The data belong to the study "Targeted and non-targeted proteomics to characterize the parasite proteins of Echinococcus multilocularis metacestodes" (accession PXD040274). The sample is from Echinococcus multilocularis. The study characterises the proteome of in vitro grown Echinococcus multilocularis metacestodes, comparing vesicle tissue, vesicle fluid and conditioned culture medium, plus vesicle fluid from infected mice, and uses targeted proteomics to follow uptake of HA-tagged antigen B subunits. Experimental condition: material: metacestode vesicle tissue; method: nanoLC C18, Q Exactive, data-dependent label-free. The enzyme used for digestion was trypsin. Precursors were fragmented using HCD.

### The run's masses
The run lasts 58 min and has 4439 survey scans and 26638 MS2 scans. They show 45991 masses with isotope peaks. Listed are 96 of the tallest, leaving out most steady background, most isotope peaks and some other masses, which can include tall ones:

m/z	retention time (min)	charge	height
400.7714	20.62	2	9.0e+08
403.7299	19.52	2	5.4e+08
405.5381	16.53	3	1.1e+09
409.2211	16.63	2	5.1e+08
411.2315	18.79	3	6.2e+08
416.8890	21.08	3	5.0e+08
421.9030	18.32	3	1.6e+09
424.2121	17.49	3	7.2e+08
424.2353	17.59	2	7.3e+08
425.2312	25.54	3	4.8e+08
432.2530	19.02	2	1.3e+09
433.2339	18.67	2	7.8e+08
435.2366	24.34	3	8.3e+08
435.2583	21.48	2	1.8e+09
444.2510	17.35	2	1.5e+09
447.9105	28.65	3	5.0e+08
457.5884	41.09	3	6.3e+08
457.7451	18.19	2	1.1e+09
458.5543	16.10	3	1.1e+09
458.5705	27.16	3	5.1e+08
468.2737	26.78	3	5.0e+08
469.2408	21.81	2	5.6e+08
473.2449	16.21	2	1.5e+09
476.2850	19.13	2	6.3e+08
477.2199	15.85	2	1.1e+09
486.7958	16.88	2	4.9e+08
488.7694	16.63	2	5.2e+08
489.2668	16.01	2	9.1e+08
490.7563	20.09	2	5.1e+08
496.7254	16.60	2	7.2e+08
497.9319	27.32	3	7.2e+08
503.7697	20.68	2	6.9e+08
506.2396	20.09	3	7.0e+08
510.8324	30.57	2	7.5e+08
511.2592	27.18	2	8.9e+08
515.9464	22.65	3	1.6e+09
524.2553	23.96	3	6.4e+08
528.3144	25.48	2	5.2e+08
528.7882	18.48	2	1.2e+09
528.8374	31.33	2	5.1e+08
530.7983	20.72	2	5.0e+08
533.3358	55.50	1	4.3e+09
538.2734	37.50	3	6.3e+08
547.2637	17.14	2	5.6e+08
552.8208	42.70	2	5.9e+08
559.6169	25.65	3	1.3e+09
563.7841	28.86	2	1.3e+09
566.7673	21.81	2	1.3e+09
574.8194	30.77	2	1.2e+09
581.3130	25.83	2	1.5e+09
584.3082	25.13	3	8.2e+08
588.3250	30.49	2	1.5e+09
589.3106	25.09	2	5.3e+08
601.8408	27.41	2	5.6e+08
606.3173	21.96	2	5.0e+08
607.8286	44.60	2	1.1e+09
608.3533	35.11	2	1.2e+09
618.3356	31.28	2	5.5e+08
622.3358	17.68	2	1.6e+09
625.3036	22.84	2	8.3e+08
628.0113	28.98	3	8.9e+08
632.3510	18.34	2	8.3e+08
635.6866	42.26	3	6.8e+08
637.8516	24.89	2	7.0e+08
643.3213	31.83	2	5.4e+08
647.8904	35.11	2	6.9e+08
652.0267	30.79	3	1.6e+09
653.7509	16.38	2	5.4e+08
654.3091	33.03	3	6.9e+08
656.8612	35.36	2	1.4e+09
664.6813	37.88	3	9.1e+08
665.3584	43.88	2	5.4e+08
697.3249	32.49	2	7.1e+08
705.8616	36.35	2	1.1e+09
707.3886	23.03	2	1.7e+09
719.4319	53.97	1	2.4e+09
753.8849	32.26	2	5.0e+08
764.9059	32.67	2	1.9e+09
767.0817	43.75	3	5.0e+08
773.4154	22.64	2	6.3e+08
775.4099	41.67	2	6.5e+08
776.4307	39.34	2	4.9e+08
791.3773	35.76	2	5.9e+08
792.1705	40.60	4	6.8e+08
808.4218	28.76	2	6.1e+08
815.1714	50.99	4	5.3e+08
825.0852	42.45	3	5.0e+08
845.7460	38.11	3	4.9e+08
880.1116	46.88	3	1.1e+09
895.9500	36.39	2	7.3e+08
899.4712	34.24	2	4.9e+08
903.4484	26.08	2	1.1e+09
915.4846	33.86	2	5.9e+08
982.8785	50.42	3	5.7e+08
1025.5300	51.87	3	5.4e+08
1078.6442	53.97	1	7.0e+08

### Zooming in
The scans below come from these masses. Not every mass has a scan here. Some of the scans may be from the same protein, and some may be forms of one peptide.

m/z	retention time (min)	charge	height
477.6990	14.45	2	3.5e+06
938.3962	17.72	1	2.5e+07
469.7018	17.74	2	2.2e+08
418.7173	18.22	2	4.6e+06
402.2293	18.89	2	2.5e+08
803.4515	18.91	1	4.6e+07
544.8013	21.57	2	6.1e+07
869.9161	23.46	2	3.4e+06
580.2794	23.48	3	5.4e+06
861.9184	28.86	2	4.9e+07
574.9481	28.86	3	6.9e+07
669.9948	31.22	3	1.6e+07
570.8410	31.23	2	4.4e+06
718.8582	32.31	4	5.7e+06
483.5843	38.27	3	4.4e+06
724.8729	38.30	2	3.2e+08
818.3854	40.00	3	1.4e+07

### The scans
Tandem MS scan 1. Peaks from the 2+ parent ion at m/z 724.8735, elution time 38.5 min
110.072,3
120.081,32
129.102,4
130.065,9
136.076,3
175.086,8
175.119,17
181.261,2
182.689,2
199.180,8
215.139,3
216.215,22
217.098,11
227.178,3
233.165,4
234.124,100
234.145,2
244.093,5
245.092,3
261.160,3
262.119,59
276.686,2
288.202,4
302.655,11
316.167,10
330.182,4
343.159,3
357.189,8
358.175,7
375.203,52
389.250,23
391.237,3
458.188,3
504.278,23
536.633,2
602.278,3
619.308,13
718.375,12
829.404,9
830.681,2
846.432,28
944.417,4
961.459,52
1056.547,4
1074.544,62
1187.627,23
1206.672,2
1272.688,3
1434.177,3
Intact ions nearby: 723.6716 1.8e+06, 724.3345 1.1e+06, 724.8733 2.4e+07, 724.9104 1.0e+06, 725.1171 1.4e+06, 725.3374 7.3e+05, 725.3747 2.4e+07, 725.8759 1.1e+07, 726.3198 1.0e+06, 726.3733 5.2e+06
Candidates, best first:
#1 NFIIDQVDDTLR | confident
What each peak is: 120.08 immonium F, 175.12 y1, 199.18 internal II-CO, 215.14 internal TL, 227.18 internal II, 233.17 internal FI-CO, 234.12 a2, 244.09 internal DQ, 245.09 b2-NH3, 261.16 internal FI, 262.12 b2, 288.20 y2, 343.16 internal DQV, 357.19 b3-H2O, 358.18 b3-NH3, 375.20 b3, 389.25 y3, 458.19 internal DQVD, 504.28 y4, 602.28 y5-NH3, 619.31 y5, 718.38 y6, 829.40 y7-NH3, 846.43 y7, 961.46 y8, 1074.54 y9, 1187.63 y10

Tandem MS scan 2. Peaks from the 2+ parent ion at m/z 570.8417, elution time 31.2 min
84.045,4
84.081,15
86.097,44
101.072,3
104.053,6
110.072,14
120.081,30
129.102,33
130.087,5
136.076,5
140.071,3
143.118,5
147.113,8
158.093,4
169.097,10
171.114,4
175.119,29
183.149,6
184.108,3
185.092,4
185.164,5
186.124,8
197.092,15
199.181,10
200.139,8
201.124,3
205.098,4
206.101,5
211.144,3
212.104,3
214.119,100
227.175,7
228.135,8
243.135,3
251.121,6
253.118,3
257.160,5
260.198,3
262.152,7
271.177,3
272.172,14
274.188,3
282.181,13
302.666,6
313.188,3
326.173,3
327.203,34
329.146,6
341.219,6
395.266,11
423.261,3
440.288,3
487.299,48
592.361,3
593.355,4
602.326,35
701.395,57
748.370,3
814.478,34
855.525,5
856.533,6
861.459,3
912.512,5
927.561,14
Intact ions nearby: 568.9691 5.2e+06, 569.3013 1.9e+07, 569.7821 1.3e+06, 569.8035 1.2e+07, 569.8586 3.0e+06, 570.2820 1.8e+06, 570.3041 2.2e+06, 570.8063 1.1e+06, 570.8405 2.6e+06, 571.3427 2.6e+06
Candidates, best first:
#1 VNLLVDGGVVR | confident
What each peak is: 86.10 immonium L/I, 158.09 y1-NH3, 175.12 y1, 186.12 a2, 197.09 b2-NH3, 199.18 internal LL-CO, 200.14 internal NL-CO, 214.12 b2, 227.18 internal LL, 228.14 internal NL, 257.16 y2-NH3, 274.19 y2, 313.19 internal GGVV, 327.20 b3, 329.15 internal VDGG, 341.22 internal NLL, 423.26 b4-NH3, 440.29 b4, 487.30 y5, 602.33 y6, 701.40 y7, 814.48 y8, 927.56 y9

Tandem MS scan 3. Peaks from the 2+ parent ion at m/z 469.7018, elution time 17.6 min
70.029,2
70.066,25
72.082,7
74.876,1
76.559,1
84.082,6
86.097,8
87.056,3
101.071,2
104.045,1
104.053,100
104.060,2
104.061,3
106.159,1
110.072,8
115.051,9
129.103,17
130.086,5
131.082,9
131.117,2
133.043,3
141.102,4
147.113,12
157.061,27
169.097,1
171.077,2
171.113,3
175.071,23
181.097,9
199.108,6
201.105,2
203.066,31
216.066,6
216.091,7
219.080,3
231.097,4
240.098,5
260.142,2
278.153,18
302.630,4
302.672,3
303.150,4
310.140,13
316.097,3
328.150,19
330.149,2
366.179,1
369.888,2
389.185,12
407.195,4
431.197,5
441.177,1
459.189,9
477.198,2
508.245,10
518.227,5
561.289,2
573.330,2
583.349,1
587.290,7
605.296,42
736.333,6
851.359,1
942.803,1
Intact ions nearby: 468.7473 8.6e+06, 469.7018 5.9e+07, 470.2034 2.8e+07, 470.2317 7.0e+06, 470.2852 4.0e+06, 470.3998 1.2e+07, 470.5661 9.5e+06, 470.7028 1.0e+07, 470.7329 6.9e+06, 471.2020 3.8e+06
Candidates, best first:
#1 SDMPTEMK | confident
What each peak is: 70.07 immonium P, 84.08 immonium K-NH3, 104.05 immonium M, 129.10 y1-H2O, 130.09 y1-NH3, 147.11 y1, 171.11 internal PT-CO, 175.07 a2, 181.10 internal PT-H2O, 199.11 internal PT, 203.07 b2, 231.10 internal TE, 260.14 y2-H2O, 278.15 y2, 303.15 y5++, 310.14 internal PTE-H2O, 316.10 b3-H2O, 328.15 internal PTE, 330.15 internal MPT, 389.19 y3-H2O, 407.20 y3, 459.19 internal MPTE, 508.25 y4, 587.29 y5-H2O, 605.30 y5, 736.33 y6, 851.36 y7

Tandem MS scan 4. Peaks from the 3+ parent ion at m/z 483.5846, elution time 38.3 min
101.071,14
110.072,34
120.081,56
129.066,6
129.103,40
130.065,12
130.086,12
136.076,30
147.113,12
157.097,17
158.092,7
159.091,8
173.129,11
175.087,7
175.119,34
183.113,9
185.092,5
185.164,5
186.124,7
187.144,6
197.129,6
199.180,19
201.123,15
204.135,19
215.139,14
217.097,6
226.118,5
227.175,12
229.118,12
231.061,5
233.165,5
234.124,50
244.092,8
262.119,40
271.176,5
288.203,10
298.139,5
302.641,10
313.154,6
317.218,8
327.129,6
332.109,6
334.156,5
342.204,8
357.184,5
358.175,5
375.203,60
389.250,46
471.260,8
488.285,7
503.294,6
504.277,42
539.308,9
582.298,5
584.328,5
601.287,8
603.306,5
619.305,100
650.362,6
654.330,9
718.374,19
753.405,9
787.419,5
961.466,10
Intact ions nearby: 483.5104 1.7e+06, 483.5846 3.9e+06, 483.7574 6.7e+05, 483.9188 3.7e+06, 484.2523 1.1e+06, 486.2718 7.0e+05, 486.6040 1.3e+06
The same neutral mass as scan 1, at another charge and at about the same time. Recurring here: that scan's b3, y1, y2, y3, y4, y5, y6 and y8.
Candidates, best first:
#1 NFIIDQVDDTLR | confident
What each peak is: 101.07 immonium Q, 120.08 immonium F, 158.09 y1-NH3, 175.12 y1, 186.12 y3-H2O++, 187.14 internal TL-CO, 197.13 internal TL-H2O, 199.18 internal II-CO, 201.12 internal ID-CO, 215.14 internal TL, 227.18 internal II, 229.12 internal ID, 231.06 internal DD, 234.12 a2, 244.09 internal DQ, 262.12 b2, 271.18 y2-NH3, 288.20 y2, 332.11 internal DDT, 342.20 internal IID, 358.18 b3-NH3, 375.20 b3, 389.25 y3, 471.26 b4-NH3, 488.29 b4, 504.28 y4, 619.31 y5, 718.37 y6, 961.47 y8

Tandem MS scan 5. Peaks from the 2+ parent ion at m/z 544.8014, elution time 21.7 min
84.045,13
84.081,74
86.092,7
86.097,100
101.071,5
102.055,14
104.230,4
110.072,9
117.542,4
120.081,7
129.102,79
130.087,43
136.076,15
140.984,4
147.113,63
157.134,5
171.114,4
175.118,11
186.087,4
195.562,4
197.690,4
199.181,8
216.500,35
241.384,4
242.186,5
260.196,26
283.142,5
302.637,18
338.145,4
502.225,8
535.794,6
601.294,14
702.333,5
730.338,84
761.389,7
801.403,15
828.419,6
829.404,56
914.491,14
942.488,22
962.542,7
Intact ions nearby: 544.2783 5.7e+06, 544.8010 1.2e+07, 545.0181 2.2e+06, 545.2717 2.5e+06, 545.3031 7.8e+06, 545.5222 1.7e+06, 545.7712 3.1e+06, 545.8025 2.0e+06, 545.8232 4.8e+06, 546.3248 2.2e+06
Candidates, best first:
#1 (+42.01)-SRSEVEVLK | confident
What each peak is: 84.05 immonium E-H2O, 84.08 immonium K-NH3, 86.10 immonium L/I, 102.06 a1, 129.10 y1-H2O, 130.09 y1-NH3, 147.11 y1, 242.19 y2-H2O, 260.20 y2, 502.23 b4, 535.79 precursor-H2O++, 601.29 b5, 730.34 b6, 829.40 b7, 914.49 a8, 942.49 b8

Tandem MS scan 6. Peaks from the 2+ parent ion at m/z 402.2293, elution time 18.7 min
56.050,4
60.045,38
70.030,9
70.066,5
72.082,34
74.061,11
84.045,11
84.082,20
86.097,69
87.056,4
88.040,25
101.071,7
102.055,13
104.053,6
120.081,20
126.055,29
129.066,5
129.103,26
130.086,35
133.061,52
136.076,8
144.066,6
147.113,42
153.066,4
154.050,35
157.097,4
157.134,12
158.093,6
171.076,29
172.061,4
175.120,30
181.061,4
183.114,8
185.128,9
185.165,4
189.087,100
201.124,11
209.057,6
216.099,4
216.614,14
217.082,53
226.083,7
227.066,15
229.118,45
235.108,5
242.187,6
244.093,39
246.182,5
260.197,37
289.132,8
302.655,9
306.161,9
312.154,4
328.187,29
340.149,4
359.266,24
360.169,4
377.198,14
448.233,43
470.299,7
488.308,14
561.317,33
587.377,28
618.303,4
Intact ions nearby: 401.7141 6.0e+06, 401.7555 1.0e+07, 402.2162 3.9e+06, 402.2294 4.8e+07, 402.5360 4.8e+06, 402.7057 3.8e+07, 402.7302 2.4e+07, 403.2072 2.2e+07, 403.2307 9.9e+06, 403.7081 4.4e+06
Relative to scan 5, this peptide measures about 285.14 Da lighter. Shared peaks include scan 5's y1 and y2. Shifted by that mass: that scan's b4 to 217.08 (b2 here).
Candidates, best first:
#1 SEVEVLK | confident
What each peak is: 60.05 a1, 72.08 immonium V, 84.05 immonium E-H2O, 84.08 immonium K-NH3, 86.10 immonium L/I, 102.06 immonium E, 129.10 y1-H2O, 130.09 y1-NH3, 147.11 y1, 189.09 a2, 217.08 b2, 242.19 y2-H2O, 260.20 y2, 328.19 internal VEV, 359.27 y3, 470.30 y4-H2O, 488.31 y4, 587.38 y5

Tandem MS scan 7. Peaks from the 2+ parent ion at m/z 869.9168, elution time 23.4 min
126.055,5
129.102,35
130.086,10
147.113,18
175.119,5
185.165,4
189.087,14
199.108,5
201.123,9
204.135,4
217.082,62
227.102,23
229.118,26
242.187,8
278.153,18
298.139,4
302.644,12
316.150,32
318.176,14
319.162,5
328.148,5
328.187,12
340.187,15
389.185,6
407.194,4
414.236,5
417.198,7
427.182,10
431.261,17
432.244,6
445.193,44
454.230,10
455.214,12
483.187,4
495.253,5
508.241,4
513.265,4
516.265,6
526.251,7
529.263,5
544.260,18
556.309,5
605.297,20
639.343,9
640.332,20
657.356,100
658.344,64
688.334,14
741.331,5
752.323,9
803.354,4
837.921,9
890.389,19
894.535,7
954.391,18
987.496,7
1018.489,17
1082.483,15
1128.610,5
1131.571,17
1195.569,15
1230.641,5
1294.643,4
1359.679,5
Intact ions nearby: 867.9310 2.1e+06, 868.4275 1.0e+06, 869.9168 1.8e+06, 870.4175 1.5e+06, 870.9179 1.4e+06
Compared with scan 3, this peptide measures about 800.43 Da heavier. Shared peaks include scan 3's y1, y2, y3, y4 and y5.
Candidates, best first:
#1 SEVEVLKSDM(+15.99)PTEMK | confident
What each peak is: 129.10 y1-H2O, 130.09 y1-NH3, 147.11 y1, 189.09 a2, 199.11 internal PT, 201.12 internal EV-CO, 217.08 b2, 229.12 internal EV, 242.19 internal LK, 278.15 y2, 298.14 b3-H2O, 316.15 b3, 328.15 internal PTE, 328.19 internal VEV, 389.19 y3-H2O, 407.19 y3, 417.20 a4, 427.18 b4-H2O, 445.19 b4, 508.24 y4, 516.27 a5, 526.25 b5-H2O, 544.26 b5, 605.30 y5, 639.34 b6-H2O, 688.33 y6-CH4SO, 752.32 y6, 837.92 precursor-CH4SO++, 890.39 y8-CH4SO, 954.39 y8, 987.50 b9, 1018.49 y9-CH4SO, 1082.48 y9, 1131.57 y10-CH4SO, 1195.57 y10, 1230.64 y11-CH4SO, 1294.64 y11, 1359.68 y12-CH4SO

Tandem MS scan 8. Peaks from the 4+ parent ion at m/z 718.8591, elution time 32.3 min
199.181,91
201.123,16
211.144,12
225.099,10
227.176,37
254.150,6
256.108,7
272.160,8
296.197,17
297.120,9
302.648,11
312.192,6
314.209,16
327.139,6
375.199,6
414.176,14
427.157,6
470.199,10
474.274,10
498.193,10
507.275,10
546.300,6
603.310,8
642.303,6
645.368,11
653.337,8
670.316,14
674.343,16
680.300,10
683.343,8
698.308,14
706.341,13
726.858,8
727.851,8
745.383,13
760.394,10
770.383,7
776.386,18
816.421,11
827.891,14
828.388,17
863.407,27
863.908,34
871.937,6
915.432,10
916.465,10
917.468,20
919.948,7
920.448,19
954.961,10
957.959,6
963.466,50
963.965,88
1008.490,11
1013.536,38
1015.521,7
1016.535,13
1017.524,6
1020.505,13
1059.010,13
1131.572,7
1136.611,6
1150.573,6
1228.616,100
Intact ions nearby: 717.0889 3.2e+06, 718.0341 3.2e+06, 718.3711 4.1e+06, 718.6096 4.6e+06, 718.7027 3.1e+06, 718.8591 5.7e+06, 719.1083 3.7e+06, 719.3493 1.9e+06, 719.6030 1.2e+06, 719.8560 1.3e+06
Candidates, best first:
#1 ASWSIPLTTGDAHQQQHPGVDVSGNIR isolated at M+1 | probable
What each peak is: 414.18 b4-H2O, 507.28 y10++, 546.30 y5, 645.37 y6, 706.34 y20+++, 760.39 y7, 776.39 y22+++, 871.94 y16++, 920.45 y17-H2O++, 957.96 y18++, 1008.49 y19++, 1013.54 y10, 1059.01 y20++

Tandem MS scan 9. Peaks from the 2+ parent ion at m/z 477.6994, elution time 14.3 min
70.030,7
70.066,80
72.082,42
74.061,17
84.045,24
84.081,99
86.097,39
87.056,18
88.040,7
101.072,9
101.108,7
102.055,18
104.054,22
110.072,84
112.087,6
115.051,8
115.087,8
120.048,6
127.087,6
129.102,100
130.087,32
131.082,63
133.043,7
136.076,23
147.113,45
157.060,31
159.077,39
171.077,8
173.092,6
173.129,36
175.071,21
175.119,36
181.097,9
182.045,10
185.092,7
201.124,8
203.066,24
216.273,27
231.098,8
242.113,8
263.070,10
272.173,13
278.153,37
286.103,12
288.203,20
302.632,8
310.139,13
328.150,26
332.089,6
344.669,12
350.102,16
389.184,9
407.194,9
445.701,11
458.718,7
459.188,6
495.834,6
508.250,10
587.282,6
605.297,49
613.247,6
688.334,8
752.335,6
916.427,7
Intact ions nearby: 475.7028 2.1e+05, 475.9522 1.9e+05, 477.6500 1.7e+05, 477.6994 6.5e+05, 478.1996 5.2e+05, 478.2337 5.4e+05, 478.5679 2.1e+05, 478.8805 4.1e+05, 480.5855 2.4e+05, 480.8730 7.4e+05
Compared with scan 3, this peptide measures about 16.00 Da heavier. Shared peaks include scan 3's b2, y1, y2, y3 and y5. Moved by the same mass: scan 3's y6 to 752.34.
Candidates, best first:
#1 SDM(+15.99)PTEMK | confident
What each peak is: 70.07 immonium P, 74.06 immonium T, 84.05 immonium E-H2O, 84.08 immonium K-NH3, 88.04 immonium D, 101.11 immonium K, 102.06 immonium E, 104.05 immonium M, 129.10 y1-H2O, 130.09 y1-NH3, 147.11 y1, 175.07 a2, 203.07 b2, 278.15 y2, 286.10 b3-CH4SO, 310.14 internal PTE-H2O, 328.15 internal PTE, 332.09 b3-H2O, 350.10 b3, 389.18 y3-H2O, 407.19 y3, 445.70 precursor-CH4SO++, 459.19 internal PTEM, 587.28 y5-H2O, 605.30 y5, 613.25 b6-CH4SO, 688.33 y6-CH4SO, 752.34 y6

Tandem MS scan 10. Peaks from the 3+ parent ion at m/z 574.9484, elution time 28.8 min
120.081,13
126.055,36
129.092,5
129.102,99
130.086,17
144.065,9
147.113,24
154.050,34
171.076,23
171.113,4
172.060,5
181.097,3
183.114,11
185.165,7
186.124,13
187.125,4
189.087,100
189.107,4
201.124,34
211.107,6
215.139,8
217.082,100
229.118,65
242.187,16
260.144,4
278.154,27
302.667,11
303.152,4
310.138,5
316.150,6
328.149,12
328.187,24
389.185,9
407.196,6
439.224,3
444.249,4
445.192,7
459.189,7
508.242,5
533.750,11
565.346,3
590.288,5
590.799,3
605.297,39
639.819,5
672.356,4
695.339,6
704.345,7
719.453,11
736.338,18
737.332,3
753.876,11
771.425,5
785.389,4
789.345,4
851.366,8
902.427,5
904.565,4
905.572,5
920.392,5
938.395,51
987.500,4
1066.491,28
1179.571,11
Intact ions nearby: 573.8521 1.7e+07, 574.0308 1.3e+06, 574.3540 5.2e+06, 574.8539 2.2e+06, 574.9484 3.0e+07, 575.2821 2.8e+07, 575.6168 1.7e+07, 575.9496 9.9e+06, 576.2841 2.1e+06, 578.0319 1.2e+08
Against scan 7, the neutral mass is about 16.00 Da lighter. Recurring here: scan 7's b3, b4, b9, y1, y2, y3, y4 and y5. Moved by the same mass: scan 7's y6 to 736.34, y8 to 938.40, y9 to 1066.49, y10 to 1179.57.
Candidates, best first:
#1 SEVEVLKSDMPTEMK | confident
What each peak is: 129.10 y1-H2O, 130.09 y1-NH3, 147.11 y1, 189.09 a2, 201.12 internal EV-CO, 211.11 internal EV-H2O, 217.08 b2, 229.12 internal EV, 242.19 internal LK, 260.14 y2-H2O, 278.15 y2, 303.15 y5++, 310.14 internal PTE-H2O, 316.15 b3, 328.15 internal PTE, 328.19 internal VEV, 389.19 y3-H2O, 407.20 y3, 445.19 b4, 459.19 internal MPTE, 508.24 y4, 533.75 y9++, 590.29 y10++, 605.30 y5, 639.82 y11++, 695.34 y12-H2O++, 704.35 y12++, 736.34 y6, 753.88 y13++, 851.37 y7, 920.39 y8-H2O, 938.40 y8, 987.50 b9, 1066.49 y9, 1179.57 y10

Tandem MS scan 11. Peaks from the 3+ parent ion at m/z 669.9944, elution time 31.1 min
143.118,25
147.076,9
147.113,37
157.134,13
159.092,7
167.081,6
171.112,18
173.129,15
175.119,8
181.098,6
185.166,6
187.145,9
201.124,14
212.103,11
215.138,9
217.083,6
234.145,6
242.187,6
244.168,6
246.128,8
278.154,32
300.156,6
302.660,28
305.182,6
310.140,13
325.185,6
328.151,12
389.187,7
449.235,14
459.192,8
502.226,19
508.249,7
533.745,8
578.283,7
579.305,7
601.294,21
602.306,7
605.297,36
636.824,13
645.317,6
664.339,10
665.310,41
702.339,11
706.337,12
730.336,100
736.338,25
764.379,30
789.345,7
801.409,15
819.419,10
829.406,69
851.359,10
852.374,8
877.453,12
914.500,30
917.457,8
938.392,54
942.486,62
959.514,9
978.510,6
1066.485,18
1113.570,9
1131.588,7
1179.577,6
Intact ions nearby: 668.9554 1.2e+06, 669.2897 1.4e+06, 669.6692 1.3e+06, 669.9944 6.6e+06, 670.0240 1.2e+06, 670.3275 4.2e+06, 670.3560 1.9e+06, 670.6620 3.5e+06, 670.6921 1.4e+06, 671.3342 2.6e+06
Compared with scan 5, this peptide measures about 919.37 Da heavier. The peaks in common include scan 5's b4, b5, b6, b7, b8 and y1. Moved by the same mass: that scan's y2 to 1179.58 (y10 here).
Candidates, best first:
#1 (+42.01)-SRSEVEVLKSDMPTEMK | confident
What each peak is: 147.11 y1, 217.08 internal SE, 242.19 internal LK, 278.15 y2, 310.14 internal PTE-H2O, 328.15 internal PTE, 389.19 y3-H2O, 459.19 internal MPTE, 502.23 b4, 508.25 y4, 533.75 y9++, 579.31 b10++, 601.29 b5, 605.30 y5, 636.82 b11++, 702.34 b12++, 730.34 b6, 736.34 y6, 801.41 a7, 829.41 b7, 851.36 y7, 938.39 y8, 942.49 b8, 1066.49 y9, 1179.58 y10
Further peaks fit a co-eluting peptide: LSDSSGKLELTIVSEGSASK, 3+, precursor 670.02. Ions: 201.12 b2, 234.15 y2, 305.18 y3, 449.24 y5, 665.31 y7, 764.38 y8, 917.46 b9, 978.51 y10, 1131.59 b11

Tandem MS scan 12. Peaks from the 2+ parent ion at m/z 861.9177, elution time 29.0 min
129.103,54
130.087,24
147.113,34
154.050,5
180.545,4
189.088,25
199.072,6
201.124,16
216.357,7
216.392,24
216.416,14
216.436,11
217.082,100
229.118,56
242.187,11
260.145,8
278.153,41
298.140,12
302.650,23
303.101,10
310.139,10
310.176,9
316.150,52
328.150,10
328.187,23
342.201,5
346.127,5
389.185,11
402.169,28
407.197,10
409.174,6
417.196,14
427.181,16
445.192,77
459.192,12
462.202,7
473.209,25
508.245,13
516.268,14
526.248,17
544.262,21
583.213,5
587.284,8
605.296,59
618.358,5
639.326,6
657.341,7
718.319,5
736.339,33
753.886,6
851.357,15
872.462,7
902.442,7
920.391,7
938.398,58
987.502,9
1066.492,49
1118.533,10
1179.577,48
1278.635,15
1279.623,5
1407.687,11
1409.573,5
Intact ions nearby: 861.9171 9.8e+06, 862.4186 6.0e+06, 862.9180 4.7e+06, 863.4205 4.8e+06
The same neutral mass as scan 10, in a different charge state and at about the same time. Recurring here: scan 10's y4, y5, y6, y7, y8, y9, y10 and y13++.
Candidates, best first:
#1 SEVEVLKSDMPTEMK | confident
What each peak is: 129.10 y1-H2O, 130.09 y1-NH3, 147.11 y1, 189.09 a2, 199.07 b2-H2O, 201.12 internal EV-CO, 217.08 b2, 229.12 internal EV, 242.19 internal LK, 260.15 y2-H2O, 278.15 y2, 298.14 b3-H2O, 310.14 internal PTE-H2O, 310.18 internal VEV-H2O, 316.15 b3, 328.15 internal PTE, 328.19 internal VEV, 342.20 internal EVL, 389.19 y3-H2O, 407.20 y3, 417.20 a4, 427.18 b4-H2O, 445.19 b4, 459.19 internal MPTE, 462.20 internal KSDM, 508.25 y4, 516.27 a5, 526.25 b5-H2O, 544.26 b5, 587.28 y5-H2O, 605.30 y5, 657.34 b6, 718.32 y6-H2O, 736.34 y6, 753.89 y13++, 851.36 y7, 920.39 y8-H2O, 938.40 y8, 987.50 b9, 1066.49 y9, 1118.53 b10, 1179.58 y10, 1278.64 y11, 1407.69 y12

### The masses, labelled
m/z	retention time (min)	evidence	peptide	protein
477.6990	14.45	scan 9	SDM(+15.99)PTEMK	Tegumental protein (A0A068XW45)
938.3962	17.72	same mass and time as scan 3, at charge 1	SDMPTEMK	Tegumental protein (A0A068XW45)
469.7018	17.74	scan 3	SDMPTEMK	Tegumental protein (A0A068XW45)
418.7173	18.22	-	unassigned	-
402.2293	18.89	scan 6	SEVEVLK	Tegumental protein (A0A068XW45)
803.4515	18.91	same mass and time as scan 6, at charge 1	SEVEVLK	Tegumental protein (A0A068XW45)
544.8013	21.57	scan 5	(+42.01)-SRSEVEVLK	Tegumental protein (A0A068XW45)
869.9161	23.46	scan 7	SEVEVLKSDM(+15.99)PTEMK	Tegumental protein (A0A068XW45)
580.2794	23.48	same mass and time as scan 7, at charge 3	SEVEVLKSDM(+15.99)PTEMK	Tegumental protein (A0A068XW45)
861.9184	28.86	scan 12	SEVEVLKSDMPTEMK	Tegumental protein (A0A068XW45)
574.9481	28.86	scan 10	SEVEVLKSDMPTEMK	Tegumental protein (A0A068XW45)
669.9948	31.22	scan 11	(+42.01)-SRSEVEVLKSDMPTEMK	Tegumental protein (A0A068XW45)
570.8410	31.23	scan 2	VNLLVDGGVVR	FCH domain only protein 2 (A0A068YF84)
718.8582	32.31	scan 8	ASWSIPLTTGDAHQQQHPGVDVSGNIR isolated at M+1	FCH domain only protein 2 (A0A068YF84)
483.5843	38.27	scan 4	NFIIDQVDDTLR	Tegumental protein (A0A068XW45)
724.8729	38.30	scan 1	NFIIDQVDDTLR	Tegumental protein (A0A068XW45)
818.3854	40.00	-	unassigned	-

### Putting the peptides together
- Scans 1, 3, 4, 5, 6, 7, 9, 10, 11 and 12: 6 peptides of Tegumental protein (EmuJ_000372400, A0A068XW45). These scans cover residues 2-30 of its 109 residues.
- Scans 2 and 8: 2 peptides of FCH domain only protein 2 (EmuJ_001098700, A0A068YF84). These scans cover residues 899-909 and 925-951 of its 1044 residues.